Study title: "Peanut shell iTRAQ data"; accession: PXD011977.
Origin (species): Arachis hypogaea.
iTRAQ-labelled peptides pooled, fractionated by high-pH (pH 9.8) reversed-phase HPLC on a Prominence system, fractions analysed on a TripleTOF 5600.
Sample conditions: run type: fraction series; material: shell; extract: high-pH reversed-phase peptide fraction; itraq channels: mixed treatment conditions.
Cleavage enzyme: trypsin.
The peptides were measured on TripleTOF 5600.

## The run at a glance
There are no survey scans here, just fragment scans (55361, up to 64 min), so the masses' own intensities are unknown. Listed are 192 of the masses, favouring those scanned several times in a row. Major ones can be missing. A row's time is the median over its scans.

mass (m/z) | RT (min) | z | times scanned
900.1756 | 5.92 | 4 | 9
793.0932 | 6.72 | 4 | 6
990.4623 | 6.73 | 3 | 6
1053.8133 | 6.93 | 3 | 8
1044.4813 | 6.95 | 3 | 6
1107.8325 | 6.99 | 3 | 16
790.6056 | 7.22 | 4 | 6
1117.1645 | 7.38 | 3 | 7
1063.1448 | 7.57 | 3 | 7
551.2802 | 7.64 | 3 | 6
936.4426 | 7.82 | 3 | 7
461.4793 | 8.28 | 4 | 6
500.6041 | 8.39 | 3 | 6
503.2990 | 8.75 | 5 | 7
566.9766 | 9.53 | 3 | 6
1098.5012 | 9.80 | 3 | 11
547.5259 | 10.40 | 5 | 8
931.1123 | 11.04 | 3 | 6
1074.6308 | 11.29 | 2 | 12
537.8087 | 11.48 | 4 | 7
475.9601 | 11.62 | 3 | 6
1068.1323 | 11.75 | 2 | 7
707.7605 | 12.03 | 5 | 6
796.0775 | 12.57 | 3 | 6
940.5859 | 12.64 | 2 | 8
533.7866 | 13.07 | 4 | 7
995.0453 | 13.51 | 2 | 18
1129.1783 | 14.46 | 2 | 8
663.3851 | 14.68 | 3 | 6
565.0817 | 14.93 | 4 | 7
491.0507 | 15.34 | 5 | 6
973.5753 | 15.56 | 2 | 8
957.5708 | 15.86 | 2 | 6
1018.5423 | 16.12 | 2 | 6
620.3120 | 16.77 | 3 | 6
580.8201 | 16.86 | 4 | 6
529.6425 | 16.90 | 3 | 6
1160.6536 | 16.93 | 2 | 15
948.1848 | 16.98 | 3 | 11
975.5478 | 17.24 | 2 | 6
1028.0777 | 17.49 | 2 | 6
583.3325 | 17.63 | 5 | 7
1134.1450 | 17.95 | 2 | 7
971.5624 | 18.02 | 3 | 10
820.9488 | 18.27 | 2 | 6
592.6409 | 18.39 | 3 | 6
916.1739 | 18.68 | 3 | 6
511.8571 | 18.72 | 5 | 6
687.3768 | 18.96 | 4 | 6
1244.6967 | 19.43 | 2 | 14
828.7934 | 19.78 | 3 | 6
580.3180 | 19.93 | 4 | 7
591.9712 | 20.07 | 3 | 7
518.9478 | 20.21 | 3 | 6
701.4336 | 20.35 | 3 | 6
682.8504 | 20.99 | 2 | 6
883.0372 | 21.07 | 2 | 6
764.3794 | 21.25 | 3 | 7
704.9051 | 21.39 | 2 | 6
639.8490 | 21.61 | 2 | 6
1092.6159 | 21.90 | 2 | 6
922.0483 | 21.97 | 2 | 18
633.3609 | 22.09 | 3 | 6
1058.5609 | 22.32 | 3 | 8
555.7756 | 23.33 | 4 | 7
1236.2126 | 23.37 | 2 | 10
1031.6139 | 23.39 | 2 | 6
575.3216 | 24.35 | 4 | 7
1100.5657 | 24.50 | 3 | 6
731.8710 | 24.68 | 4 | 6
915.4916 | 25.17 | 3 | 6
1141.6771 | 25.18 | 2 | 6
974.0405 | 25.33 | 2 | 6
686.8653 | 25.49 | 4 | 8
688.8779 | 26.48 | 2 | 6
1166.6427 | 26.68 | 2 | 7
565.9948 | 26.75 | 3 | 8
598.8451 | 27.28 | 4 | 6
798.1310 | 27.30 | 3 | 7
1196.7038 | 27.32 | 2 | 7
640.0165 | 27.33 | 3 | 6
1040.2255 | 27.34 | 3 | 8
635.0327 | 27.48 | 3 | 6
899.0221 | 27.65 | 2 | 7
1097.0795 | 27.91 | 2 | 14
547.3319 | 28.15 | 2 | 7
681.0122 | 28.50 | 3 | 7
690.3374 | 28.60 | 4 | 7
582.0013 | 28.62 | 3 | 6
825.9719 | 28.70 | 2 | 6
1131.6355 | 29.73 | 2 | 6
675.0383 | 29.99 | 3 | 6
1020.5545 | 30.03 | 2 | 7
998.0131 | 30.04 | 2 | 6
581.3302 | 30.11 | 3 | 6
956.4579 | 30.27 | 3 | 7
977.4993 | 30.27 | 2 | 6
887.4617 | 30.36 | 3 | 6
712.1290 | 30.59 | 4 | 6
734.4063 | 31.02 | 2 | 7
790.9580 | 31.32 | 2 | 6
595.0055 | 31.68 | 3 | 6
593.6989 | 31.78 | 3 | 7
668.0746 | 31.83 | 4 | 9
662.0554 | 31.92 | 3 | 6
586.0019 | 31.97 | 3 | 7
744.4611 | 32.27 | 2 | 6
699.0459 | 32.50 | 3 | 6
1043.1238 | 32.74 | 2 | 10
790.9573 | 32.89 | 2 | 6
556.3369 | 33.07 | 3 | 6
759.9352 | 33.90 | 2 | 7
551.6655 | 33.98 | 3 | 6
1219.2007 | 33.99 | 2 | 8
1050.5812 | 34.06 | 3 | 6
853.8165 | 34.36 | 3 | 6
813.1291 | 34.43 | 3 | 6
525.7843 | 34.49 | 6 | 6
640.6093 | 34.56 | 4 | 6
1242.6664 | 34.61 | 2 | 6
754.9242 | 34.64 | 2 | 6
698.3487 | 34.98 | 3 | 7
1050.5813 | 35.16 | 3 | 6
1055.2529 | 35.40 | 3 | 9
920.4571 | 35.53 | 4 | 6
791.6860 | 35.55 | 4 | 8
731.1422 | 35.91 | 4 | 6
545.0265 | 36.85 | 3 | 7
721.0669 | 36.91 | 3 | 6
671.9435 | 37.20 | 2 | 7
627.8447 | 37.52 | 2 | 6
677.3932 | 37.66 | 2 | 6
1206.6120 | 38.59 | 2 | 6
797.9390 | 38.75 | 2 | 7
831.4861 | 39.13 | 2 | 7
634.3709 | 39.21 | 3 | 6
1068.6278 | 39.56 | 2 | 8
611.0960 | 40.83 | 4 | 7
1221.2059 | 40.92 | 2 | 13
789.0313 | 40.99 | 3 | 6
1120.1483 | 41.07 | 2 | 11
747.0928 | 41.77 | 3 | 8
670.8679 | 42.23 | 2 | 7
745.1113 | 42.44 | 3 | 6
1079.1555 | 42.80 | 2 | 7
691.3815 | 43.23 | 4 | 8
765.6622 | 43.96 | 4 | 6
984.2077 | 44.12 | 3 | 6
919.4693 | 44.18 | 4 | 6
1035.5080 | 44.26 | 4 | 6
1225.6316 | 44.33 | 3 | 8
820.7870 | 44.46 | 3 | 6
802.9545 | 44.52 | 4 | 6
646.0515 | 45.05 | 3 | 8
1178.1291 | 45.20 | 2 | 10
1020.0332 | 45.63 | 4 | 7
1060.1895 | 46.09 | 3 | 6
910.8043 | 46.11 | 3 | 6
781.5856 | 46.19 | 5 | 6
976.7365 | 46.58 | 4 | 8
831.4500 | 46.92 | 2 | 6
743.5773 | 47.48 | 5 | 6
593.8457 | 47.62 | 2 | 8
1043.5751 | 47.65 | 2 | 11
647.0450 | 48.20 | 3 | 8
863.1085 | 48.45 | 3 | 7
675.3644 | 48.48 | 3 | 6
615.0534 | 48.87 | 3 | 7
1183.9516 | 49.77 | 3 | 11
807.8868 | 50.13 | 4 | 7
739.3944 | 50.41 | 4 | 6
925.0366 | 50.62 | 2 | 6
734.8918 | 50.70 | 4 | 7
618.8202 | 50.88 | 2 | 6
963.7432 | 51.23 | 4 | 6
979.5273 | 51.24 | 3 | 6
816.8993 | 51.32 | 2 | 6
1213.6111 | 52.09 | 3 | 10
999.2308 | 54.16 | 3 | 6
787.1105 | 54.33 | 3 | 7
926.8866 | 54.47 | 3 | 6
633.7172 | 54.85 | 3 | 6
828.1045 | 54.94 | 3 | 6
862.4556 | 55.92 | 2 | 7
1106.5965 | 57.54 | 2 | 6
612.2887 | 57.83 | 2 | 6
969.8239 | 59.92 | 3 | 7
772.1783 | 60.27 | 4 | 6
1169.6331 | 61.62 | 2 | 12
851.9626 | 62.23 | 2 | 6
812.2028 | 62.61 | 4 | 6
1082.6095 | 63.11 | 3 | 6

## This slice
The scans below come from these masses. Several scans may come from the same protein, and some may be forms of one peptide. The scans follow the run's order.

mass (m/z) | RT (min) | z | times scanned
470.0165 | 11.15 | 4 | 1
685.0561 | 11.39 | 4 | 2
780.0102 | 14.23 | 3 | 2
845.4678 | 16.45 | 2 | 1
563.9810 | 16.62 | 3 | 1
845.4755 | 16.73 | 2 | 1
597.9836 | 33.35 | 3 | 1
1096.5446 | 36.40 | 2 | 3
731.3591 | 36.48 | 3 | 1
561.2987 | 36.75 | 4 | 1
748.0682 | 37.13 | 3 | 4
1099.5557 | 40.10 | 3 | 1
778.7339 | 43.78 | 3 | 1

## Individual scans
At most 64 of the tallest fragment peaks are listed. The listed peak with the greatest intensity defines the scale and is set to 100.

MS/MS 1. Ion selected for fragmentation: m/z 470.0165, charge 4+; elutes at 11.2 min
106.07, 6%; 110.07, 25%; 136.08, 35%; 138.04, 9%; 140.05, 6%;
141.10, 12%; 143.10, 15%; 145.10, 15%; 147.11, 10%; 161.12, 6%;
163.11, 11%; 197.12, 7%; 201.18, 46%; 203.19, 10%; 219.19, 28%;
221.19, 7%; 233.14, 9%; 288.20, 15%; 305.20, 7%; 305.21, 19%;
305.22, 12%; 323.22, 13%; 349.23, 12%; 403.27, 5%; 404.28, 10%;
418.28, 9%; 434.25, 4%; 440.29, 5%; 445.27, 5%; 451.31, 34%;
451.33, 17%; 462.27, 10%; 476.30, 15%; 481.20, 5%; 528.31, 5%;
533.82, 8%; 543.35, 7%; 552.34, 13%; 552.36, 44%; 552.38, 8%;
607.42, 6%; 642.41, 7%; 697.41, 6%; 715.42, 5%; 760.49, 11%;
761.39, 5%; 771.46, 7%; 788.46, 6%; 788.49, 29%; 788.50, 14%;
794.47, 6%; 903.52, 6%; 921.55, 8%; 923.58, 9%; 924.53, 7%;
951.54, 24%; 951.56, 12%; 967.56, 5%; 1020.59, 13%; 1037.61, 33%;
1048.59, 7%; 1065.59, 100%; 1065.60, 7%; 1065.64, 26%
Potential peptides: {"[iTRAQ8plex]-VRVEYNPYTK[iTRAQ8plex]": 0.95}
From: Legume lectin domain-containing protein (Ahy_B09g098661, A0A444XRU7)
Ion assignments:
552.36 → y2+
136.08 → imm. Y
451.31 → y1+
788.49 → b4+
305.21 → tag ion
951.56 → b5+
760.49 → a4+
404.28 → b1+
642.41 → b3-NH3+
771.46 → b4-NH3+
543.35 → b2-NH3+
1048.59 → b6-NH3+
1065.60 → b6+
794.47 → y4-H2O+
697.41 → y3-H2O+
715.42 → y3+

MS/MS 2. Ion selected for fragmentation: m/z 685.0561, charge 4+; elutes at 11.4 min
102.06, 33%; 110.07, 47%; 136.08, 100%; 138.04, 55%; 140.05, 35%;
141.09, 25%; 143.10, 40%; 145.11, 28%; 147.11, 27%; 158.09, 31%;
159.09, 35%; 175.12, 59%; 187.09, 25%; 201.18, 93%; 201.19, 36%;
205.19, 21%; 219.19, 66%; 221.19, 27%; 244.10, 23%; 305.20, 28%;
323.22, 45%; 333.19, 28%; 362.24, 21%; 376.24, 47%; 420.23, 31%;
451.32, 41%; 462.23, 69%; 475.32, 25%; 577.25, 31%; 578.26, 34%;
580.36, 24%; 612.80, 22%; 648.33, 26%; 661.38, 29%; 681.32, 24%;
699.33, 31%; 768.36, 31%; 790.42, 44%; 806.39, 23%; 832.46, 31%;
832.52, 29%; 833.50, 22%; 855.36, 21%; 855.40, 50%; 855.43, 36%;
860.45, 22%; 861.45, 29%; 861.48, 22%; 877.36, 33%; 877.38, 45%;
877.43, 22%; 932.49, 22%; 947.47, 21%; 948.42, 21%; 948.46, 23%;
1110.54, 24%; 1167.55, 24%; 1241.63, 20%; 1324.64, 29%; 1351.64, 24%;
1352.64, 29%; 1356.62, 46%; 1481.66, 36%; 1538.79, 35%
Potential peptides: {"[iTRAQ8plex]-GGAGRDEYGGQEESYGGWN[Deamidated]ESAR": 0.98}
From: C2 domain-containing protein (Ahy_A02g009407, A0A445EH56)
Ion assignments:
136.08 → imm. Y
462.23 → y4+
175.12 → y1+
877.38 → y8+
1481.66 → b12+
159.09 → imm. W
102.06 → imm. E
577.25 → y5+
158.09 → y1-NH3+
1352.64 → b11+
333.19 → y3+
1110.54 → b8+
1167.55 → b9+
612.80 → b10++
947.47 → b7+
362.24 → b1+

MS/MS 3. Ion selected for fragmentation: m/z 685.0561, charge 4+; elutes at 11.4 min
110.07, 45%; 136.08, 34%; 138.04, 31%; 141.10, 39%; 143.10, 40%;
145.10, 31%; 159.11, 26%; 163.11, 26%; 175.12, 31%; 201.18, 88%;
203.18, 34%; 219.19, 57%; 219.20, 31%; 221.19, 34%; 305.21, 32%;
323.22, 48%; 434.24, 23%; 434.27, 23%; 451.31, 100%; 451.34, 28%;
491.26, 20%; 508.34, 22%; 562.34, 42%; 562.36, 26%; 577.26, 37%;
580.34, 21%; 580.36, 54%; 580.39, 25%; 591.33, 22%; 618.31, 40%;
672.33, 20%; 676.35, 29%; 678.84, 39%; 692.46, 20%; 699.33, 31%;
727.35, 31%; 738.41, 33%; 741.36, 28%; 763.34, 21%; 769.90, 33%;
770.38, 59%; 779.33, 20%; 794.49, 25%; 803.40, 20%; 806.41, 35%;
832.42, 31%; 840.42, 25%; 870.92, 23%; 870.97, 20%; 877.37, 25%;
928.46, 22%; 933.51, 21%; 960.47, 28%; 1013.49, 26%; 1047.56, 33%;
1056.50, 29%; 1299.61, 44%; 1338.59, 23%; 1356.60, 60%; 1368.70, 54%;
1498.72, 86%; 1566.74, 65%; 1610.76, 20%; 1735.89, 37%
Potential peptides: {"[iTRAQ8plex]-GGAGRDEYGGQEESYGGWN[Deamidated]ESAR": 0.40}
From: C2 domain-containing protein (Ahy_A02g009407, A0A445EH56), if the peptide is right
Ion assignments:
577.26 → y5+
305.21 → tag ion
175.12 → y1+
741.36 → b12++
877.37 → y8+
763.34 → y6+
1610.76 → b13+

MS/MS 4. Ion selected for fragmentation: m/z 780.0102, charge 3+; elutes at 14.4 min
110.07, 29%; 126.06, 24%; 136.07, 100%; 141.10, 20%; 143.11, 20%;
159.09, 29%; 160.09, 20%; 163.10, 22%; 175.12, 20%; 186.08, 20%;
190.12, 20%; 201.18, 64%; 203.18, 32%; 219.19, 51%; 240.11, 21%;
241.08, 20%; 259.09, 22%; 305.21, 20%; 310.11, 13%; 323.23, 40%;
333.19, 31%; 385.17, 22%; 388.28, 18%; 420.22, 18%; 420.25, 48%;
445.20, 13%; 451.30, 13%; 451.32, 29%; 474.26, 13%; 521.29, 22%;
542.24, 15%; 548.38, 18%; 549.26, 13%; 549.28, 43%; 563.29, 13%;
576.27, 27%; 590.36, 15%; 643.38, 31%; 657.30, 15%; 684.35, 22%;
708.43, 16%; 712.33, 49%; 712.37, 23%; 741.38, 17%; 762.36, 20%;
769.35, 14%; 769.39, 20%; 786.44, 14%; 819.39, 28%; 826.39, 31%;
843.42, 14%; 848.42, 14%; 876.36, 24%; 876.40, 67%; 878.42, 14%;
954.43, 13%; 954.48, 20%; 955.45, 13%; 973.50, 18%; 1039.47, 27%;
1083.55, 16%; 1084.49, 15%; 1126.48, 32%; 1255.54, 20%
Potential peptides: {"[iTRAQ8plex]-DEYGGQEESYGGWNESAR": 0.99}
From: C2 domain-containing protein (Ahy_A02g009407, A0A445EH56)
Ion assignments:
136.07 → imm. Y
876.40 → y8+
420.25 → b1+
549.28 → b2+
1126.48 → y10+
333.19 → y3+
826.39 → b5+
159.09 → imm. W
576.27 → y5+
1039.47 → y9+
684.35 → a3+
521.29 → a2+
1255.54 → y11+
175.12 → y1+
305.21 → tag ion
762.36 → y6+
445.20 → y4-NH3+
954.43 → b6+

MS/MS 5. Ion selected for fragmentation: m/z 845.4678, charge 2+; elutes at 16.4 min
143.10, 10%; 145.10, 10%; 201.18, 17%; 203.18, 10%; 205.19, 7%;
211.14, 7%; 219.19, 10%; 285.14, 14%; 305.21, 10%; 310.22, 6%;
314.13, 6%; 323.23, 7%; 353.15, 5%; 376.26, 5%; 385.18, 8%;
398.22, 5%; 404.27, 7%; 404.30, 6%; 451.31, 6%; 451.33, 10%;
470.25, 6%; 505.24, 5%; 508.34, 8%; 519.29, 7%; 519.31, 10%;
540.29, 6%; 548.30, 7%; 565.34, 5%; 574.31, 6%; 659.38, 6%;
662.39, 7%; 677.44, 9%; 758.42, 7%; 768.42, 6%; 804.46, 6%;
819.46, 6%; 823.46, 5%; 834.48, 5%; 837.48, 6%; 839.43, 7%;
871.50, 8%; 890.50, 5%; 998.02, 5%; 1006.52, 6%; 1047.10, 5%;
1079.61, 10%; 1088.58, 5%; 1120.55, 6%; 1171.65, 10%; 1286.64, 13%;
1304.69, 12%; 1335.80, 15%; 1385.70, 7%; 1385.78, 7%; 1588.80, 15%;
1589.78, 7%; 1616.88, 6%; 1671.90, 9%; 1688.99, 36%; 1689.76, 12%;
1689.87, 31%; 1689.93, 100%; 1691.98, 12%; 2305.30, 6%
Potential peptides: {"[iTRAQ8plex]-VDSNVIALSPNTR": 0.90}
From: Glucosamine/galactosamine-6-phosphate isomerase domain-containing protein (Ahy_A07g034189, A0A445CB67)
Ion assignments:
519.31 → b2+
1171.65 → y11+
871.50 → y8+
758.42 → y7+
819.46 → b5+

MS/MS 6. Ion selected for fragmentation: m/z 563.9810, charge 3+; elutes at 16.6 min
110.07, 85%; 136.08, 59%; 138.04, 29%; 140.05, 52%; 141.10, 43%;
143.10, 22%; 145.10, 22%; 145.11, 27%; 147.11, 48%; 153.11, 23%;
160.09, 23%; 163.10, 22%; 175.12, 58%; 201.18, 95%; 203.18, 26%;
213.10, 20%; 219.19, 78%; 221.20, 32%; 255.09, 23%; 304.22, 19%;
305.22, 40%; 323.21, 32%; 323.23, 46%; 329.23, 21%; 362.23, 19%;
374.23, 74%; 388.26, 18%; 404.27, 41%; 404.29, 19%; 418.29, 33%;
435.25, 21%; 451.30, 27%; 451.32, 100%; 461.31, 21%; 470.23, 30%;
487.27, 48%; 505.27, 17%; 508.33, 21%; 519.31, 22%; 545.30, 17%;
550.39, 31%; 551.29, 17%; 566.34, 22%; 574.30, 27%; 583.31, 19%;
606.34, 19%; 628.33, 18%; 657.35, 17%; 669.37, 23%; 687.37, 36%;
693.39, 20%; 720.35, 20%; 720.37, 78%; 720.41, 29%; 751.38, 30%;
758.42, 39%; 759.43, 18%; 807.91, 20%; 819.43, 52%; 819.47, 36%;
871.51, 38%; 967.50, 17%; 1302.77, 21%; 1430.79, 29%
The same neutral mass as scan 5, at another charge and at about the same time. Shared peaks include scan 5's b2+, y7+ and y8+.
Potential peptides: {"[iTRAQ8plex]-VDSNVIALSPNTR": 0.99}
From: Glucosamine/galactosamine-6-phosphate isomerase domain-containing protein (Ahy_A07g034189, A0A445CB67)
Ion assignments:
720.37 → b4+
175.12 → y1+
487.27 → y4+
404.27 → b1+
758.42 → y7+
871.51 → y8+
687.37 → y6+
470.23 → y4-NH3+
574.30 → y5+
669.37 → y6-H2O+
519.31 → b2+
606.34 → b3+

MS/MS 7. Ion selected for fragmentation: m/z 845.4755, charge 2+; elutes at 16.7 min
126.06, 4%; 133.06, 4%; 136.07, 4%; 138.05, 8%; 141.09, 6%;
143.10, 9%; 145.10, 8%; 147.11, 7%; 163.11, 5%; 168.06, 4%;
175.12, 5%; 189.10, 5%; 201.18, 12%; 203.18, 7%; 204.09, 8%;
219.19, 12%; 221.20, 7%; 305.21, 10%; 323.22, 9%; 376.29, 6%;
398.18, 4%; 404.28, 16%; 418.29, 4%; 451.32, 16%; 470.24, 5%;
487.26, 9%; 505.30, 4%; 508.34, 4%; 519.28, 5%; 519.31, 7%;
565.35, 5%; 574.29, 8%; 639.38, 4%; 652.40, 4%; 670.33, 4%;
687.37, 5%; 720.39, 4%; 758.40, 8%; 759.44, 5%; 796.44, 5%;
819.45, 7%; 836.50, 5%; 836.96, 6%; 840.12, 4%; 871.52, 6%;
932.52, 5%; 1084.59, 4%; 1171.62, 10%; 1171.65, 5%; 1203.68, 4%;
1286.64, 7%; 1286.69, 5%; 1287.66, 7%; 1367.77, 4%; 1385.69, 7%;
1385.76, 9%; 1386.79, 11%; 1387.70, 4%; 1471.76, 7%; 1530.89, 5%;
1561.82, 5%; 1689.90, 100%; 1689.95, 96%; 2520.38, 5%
The same neutral mass as scan 6, at another charge and at about the same time. Shared peaks include that scan's b1+, b2+, b4+, y1+, y4+, y5+, y6+ and y7+.
Potential peptides: {"[iTRAQ8plex]-VDSNVIALSPNTR": 0.99}
From: Glucosamine/galactosamine-6-phosphate isomerase domain-containing protein (Ahy_A07g034189, A0A445CB67)
Ion assignments:
1689.95 → precursor+
404.28 → b1+
487.26 → y4+
758.40 → y7+
574.29 → y5+
519.31 → b2+
819.45 → b5+
836.96 → precursor-NH3++
376.29 → a1+
1286.69 → y12+
175.12 → y1+
1171.65 → y11+
932.52 → b6+
470.24 → y4-NH3+
687.37 → y6+
720.39 → b4+
1084.59 → y10+
1203.68 → b9+

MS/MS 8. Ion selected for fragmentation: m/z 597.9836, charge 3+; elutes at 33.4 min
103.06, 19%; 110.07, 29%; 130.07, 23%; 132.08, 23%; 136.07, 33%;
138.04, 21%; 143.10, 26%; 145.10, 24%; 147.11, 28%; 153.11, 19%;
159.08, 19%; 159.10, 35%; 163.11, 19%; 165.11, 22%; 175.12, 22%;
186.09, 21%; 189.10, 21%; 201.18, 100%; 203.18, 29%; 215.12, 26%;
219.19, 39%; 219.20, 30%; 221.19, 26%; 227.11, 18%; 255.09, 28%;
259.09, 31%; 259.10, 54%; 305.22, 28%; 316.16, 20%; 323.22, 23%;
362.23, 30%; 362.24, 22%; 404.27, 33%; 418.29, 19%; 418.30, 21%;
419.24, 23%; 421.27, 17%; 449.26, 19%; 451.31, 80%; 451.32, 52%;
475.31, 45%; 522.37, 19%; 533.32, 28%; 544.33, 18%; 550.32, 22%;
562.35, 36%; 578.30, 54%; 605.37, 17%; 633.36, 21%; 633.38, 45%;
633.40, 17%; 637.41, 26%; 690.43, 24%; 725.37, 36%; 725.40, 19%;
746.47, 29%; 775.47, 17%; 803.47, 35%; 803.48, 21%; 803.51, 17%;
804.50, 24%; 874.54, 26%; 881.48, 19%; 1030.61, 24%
Potential peptides: none found

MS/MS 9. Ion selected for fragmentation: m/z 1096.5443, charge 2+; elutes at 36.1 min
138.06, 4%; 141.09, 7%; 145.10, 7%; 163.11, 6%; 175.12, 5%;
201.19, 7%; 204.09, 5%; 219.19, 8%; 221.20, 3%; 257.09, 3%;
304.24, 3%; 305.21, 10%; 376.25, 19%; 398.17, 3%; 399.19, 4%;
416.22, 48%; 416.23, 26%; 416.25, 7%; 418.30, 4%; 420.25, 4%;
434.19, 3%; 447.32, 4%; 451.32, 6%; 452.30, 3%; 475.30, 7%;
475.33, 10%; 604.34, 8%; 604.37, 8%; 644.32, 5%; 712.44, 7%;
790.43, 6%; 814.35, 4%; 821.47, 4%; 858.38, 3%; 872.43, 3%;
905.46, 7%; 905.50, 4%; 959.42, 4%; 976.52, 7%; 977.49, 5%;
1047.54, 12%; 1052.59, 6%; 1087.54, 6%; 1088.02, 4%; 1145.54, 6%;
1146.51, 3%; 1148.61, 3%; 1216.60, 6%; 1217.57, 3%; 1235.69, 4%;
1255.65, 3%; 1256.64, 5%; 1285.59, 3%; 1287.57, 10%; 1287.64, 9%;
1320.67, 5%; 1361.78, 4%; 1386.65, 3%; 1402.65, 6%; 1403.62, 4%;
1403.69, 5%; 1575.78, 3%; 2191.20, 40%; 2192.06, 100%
Potential peptides: {"[iTRAQ8plex]-AVEWDAAWSNNLDPSGR": 0.99}
From: Asparagine synthetase [glutamine-hydrolyzing] (Ahy_B01g051779, A0A445AMR3)
Ion assignments:
2192.06 → precursor+
416.22 → y4+
376.25 → b1+
1047.54 → b7+
305.21 → tag ion
604.37 → b3+
905.46 → b5+
976.52 → b6+
1087.54 → precursor-H2O++
790.43 → b4+
1145.54 → y10+
1402.65 → y13+
175.12 → y1+
1320.67 → b9+
1088.02 → precursor-NH3++
447.32 → a2+
399.19 → y4-NH3+
872.43 → y8+

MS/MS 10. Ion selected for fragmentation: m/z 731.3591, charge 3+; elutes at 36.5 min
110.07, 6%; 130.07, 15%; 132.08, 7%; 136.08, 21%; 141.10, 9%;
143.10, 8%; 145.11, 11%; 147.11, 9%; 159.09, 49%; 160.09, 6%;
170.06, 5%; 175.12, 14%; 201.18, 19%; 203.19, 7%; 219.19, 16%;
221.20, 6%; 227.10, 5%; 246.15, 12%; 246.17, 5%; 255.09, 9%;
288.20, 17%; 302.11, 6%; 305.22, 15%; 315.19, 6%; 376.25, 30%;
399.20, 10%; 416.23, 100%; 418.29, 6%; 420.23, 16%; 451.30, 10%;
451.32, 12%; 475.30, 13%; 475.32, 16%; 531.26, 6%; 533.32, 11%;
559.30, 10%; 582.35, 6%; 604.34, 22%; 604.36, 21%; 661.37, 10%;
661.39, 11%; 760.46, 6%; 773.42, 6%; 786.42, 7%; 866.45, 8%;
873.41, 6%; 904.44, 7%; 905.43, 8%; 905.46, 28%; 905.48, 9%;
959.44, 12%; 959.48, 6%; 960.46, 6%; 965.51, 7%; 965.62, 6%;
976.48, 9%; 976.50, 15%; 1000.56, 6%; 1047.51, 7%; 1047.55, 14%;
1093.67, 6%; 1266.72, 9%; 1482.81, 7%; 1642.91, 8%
The same neutral mass as scan 9, in a different charge state and at about the same time. Shared peaks include that scan's b1+, b3+, b5+, b6+, b7+, y1+ and y4+.
Potential peptides: {"[iTRAQ8plex]-AVEWDAAWSNNLDPSGR": 0.99}
From: Asparagine synthetase [glutamine-hydrolyzing] (Ahy_B01g051779, A0A445AMR3)
Ion assignments:
416.23 → y4+
159.09 → imm. W
376.25 → b1+
905.46 → b5+
604.36 → b3+
475.32 → b2+
976.50 → b6+
305.22 → tag ion
1047.55 → b7+
175.12 → y1+
959.44 → y9+
399.20 → y4-NH3+
302.11 → int. WD
160.09 → y3++
531.26 → y5+

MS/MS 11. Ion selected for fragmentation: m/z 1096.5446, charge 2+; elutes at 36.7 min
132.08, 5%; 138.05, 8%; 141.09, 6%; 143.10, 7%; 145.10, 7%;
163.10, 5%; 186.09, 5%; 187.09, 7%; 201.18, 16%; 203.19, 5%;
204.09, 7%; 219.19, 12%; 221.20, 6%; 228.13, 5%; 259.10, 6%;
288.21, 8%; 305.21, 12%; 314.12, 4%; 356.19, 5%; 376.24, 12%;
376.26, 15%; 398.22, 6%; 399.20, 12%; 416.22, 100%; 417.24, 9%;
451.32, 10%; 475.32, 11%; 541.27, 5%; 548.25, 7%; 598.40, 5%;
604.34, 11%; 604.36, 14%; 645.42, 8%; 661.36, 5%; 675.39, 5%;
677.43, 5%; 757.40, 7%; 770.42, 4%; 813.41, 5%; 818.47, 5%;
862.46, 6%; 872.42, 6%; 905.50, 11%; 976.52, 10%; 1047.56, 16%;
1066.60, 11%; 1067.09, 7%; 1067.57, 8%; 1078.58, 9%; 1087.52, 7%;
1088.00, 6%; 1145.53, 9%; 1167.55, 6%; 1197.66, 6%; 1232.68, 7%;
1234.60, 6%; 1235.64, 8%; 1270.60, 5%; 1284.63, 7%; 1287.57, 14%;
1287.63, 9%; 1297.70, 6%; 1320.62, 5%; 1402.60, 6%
Same precursor as scan 9. Shared peaks include scan 9's b1+, b3+, b6+, b7+, y4+, y8+ and y10+.
Potential peptides: {"[iTRAQ8plex]-AVEWDAAWSNNLDPSGR": 0.90}
From: Asparagine synthetase [glutamine-hydrolyzing] (Ahy_B01g051779, A0A445AMR3)
Ion assignments:
416.22 → y4+
1047.56 → b7+
376.26 → b1+
604.36 → b3+
399.20 → y4-NH3+
305.21 → tag ion
475.32 → b2+
976.52 → b6+
1145.53 → y10+
1087.52 → precursor-H2O++
398.22 → y4-H2O+
872.42 → y8+
1270.60 → y12-NH3+

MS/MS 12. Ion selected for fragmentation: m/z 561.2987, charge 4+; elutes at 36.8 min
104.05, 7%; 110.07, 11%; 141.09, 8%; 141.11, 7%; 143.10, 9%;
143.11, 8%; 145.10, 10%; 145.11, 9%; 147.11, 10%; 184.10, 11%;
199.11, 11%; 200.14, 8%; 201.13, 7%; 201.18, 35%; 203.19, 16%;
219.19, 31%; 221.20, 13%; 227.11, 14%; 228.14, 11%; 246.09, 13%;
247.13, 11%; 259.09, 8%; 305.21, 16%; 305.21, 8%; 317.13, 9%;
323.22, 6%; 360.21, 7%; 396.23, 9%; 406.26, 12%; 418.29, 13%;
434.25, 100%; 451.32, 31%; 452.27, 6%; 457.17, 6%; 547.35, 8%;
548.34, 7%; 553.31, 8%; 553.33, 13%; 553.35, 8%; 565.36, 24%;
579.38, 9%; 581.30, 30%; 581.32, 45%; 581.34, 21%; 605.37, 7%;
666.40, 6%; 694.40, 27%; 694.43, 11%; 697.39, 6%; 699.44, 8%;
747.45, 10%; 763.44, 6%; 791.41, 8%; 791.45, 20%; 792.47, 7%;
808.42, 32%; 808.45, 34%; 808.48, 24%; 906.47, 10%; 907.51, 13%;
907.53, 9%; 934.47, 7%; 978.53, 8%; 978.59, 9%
Potential peptides: {"[iTRAQ8plex]-EFINVAMNIDPENK[iTRAQ8plex]": 0.99}
From: Asparagine synthetase [glutamine-hydrolyzing] (Ahy_B01g051779, A0A445AMR3)
Ion assignments:
434.25 → b1+
581.32 → b2+
808.45 → b4+
451.32 → y1+
694.40 → b3+
565.36 → y2+
791.45 → y4+
305.21 → tag ion
553.33 → a2+
406.26 → a1+
906.47 → y5+
907.53 → b5+
396.23 → y4++
317.13 → int. AMN
791.41 → b4-NH3+
104.05 → imm. M
548.34 → y2-NH3+
666.40 → a3+

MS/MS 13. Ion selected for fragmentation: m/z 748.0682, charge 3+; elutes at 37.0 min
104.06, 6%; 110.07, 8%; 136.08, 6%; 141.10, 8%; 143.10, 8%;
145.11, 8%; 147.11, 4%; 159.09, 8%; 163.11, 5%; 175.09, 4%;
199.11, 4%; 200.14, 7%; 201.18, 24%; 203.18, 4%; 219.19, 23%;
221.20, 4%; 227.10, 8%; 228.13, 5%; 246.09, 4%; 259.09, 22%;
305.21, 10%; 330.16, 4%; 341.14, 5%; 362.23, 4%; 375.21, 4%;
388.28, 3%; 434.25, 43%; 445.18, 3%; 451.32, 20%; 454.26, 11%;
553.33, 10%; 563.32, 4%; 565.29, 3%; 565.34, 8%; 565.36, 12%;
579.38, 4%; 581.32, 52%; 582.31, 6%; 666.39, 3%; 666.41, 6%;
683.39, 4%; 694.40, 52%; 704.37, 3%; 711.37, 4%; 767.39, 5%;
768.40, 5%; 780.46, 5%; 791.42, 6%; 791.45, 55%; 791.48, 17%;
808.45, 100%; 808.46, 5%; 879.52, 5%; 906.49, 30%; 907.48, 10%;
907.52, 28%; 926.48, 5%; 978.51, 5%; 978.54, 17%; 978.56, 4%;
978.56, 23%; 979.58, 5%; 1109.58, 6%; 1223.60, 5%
The same neutral mass as scan 12, at another charge and at about the same time. Shared peaks include that scan's b2+, b3+, b4+, b5+, y1+, y2+, y4+ and y5+.
Potential peptides: {"[iTRAQ8plex]-EFINVAMNIDPENK[iTRAQ8plex]": 0.99}
From: Asparagine synthetase [glutamine-hydrolyzing] (Ahy_B01g051779, A0A445AMR3)
Ion assignments:
808.45 → b4+
791.45 → y4+
581.32 → b2+
694.40 → b3+
434.25 → b1+
906.49 → y5+
907.52 → b5+
451.32 → y1+
565.36 → y2+
305.21 → tag ion
553.33 → a2+
227.10 → int. PE
200.14 → int. IN-CO
791.42 → b4-NH3+
666.41 → a3+
1109.58 → b7+
104.06 → imm. M
228.13 → int. IN
879.52 → a5+
341.14 → int. PEN
978.56 → b6+
246.09 → int. MN
563.32 → b2-H2O+
199.11 → int. PE-CO

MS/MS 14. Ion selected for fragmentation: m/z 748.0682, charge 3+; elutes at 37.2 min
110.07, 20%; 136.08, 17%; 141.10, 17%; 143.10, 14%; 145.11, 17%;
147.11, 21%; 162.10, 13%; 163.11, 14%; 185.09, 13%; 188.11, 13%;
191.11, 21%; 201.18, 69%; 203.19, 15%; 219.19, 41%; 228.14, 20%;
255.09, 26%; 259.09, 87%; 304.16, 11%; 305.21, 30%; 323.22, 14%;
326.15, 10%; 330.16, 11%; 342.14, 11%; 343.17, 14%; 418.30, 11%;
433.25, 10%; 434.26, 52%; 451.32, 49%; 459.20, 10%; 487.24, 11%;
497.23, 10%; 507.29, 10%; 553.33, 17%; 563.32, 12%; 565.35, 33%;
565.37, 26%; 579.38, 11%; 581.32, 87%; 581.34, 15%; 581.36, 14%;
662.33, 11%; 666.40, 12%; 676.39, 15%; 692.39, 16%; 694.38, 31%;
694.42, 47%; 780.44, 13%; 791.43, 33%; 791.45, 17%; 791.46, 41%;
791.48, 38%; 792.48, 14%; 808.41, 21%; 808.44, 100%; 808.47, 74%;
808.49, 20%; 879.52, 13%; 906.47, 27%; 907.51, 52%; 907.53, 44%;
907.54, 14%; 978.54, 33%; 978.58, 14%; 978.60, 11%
Same precursor as scan 13 and at about the same time. Shared peaks include scan 13's b3+, b4+, b5+, b6+, y1+, y2+, y4+ and y5+.
Potential peptides: {"[iTRAQ8plex]-EFINVAMNIDPENK[iTRAQ8plex]": 0.99}
From: Asparagine synthetase [glutamine-hydrolyzing] (Ahy_B01g051779, A0A445AMR3)
Ion assignments:
808.44 → b4+
581.32 → b2+
434.26 → b1+
451.32 → y1+
694.42 → b3+
907.53 → b5+
791.46 → y4+
978.54 → b6+
791.43 → b4-NH3+
305.21 → tag ion
906.47 → y5+
565.37 → y2+
553.33 → a2+
676.39 → b3-H2O+
879.52 → a5+
563.32 → b2-H2O+

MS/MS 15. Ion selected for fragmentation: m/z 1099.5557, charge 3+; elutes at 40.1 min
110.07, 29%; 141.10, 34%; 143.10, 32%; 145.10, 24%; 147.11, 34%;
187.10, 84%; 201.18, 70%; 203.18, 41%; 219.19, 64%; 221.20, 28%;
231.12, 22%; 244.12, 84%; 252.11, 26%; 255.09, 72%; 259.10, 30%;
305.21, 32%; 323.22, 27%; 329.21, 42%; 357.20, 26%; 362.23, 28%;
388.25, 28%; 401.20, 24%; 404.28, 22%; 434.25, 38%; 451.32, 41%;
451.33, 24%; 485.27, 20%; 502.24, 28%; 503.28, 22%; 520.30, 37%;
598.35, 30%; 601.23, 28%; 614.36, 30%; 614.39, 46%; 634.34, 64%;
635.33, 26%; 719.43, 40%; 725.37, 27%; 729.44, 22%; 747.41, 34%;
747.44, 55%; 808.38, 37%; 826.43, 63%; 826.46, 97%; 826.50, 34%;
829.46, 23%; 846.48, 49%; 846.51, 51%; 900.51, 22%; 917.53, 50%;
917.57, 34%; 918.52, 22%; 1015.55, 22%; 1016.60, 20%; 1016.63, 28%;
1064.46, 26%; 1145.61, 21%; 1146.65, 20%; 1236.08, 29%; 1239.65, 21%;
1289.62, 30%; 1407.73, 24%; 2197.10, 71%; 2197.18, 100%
Potential peptides: {"[iTRAQ8plex]-TNNIVAVEFDTFTNHGYQDPDYK[iTRAQ8plex]": 0.99}
From: Legume lectin domain-containing protein (Ahy_B09g098661, A0A444XRU7)
Ion assignments:
826.46 → y4+
634.34 → b3+
747.44 → b4+
846.51 → b5+
917.53 → b6+
614.39 → y2+
451.32 → y1+
719.43 → a4+
520.30 → b2+
305.21 → tag ion
1289.62 → y8+
110.07 → imm. H
1236.08 → b19++
1407.73 → b10+
829.46 → b5-NH3+
900.51 → b6-NH3+
503.28 → b2-NH3+
1016.60 → b7+

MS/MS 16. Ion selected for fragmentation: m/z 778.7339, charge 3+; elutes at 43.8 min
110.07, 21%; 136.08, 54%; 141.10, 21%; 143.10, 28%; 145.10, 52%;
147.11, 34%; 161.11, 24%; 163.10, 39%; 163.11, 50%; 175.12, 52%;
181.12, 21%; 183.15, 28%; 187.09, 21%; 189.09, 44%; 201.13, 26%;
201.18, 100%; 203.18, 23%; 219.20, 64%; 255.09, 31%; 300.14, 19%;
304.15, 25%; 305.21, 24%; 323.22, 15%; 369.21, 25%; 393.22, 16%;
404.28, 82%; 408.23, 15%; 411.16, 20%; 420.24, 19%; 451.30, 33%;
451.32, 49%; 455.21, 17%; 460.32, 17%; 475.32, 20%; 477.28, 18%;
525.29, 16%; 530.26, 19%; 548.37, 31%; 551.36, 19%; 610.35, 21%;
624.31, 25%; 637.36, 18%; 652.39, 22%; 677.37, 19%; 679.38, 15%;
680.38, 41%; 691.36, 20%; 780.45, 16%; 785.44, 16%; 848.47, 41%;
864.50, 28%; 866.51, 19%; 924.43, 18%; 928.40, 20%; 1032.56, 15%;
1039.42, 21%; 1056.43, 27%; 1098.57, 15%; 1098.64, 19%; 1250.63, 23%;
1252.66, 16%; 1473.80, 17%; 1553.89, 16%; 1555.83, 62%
Potential peptides: no confident match

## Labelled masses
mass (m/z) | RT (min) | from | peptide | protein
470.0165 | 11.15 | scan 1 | [iTRAQ8plex]-VRVEYNPYTK[iTRAQ8plex] | Legume lectin domain-containing protein (A0A444XRU7)
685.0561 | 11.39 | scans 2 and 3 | [iTRAQ8plex]-GGAGRDEYGGQEESYGGWN[Deamidated]ESAR | C2 domain-containing protein (A0A445EH56)
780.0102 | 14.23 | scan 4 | [iTRAQ8plex]-DEYGGQEESYGGWNESAR | C2 domain-containing protein (A0A445EH56)
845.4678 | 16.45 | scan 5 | [iTRAQ8plex]-VDSNVIALSPNTR | Glucosamine/galactosamine-6-phosphate isomerase domain-containing protein (A0A445CB67)
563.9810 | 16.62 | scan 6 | [iTRAQ8plex]-VDSNVIALSPNTR | Glucosamine/galactosamine-6-phosphate isomerase domain-containing protein (A0A445CB67)
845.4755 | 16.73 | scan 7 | [iTRAQ8plex]-VDSNVIALSPNTR | Glucosamine/galactosamine-6-phosphate isomerase domain-containing protein (A0A445CB67)
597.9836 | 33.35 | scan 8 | unassigned | -
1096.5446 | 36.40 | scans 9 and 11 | [iTRAQ8plex]-AVEWDAAWSNNLDPSGR | Asparagine synthetase [glutamine-hydrolyzing] (A0A445AMR3)
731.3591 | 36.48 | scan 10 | [iTRAQ8plex]-AVEWDAAWSNNLDPSGR | Asparagine synthetase [glutamine-hydrolyzing] (A0A445AMR3)
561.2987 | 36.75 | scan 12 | [iTRAQ8plex]-EFINVAMNIDPENK[iTRAQ8plex] | Asparagine synthetase [glutamine-hydrolyzing] (A0A445AMR3)
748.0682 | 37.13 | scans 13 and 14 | [iTRAQ8plex]-EFINVAMNIDPENK[iTRAQ8plex] | Asparagine synthetase [glutamine-hydrolyzing] (A0A445AMR3)
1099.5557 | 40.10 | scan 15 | [iTRAQ8plex]-TNNIVAVEFDTFTNHGYQDPDYK[iTRAQ8plex] | Legume lectin domain-containing protein (A0A444XRU7)
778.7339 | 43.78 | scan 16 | unassigned | -

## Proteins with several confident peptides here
- Scans 1 and 15: 2 peptides of Legume lectin domain-containing protein (Ahy_B09g098661, A0A444XRU7). These scans cover residues 152-174 and 202-211 of its 320 residues.
- Scans 2 and 4: 2 peptides of C2 domain-containing protein (Ahy_A02g009407, A0A445EH56). These scans cover residues 127-149 of its 151 residues. Scan 3 may belong here too.
- Scans 9, 10, 11, 12, 13 and 14: 2 peptides of Asparagine synthetase [glutamine-hydrolyzing] (Ahy_B01g051779, A0A445AMR3). These scans cover residues 402-415 and 528-544 of its 585 residues.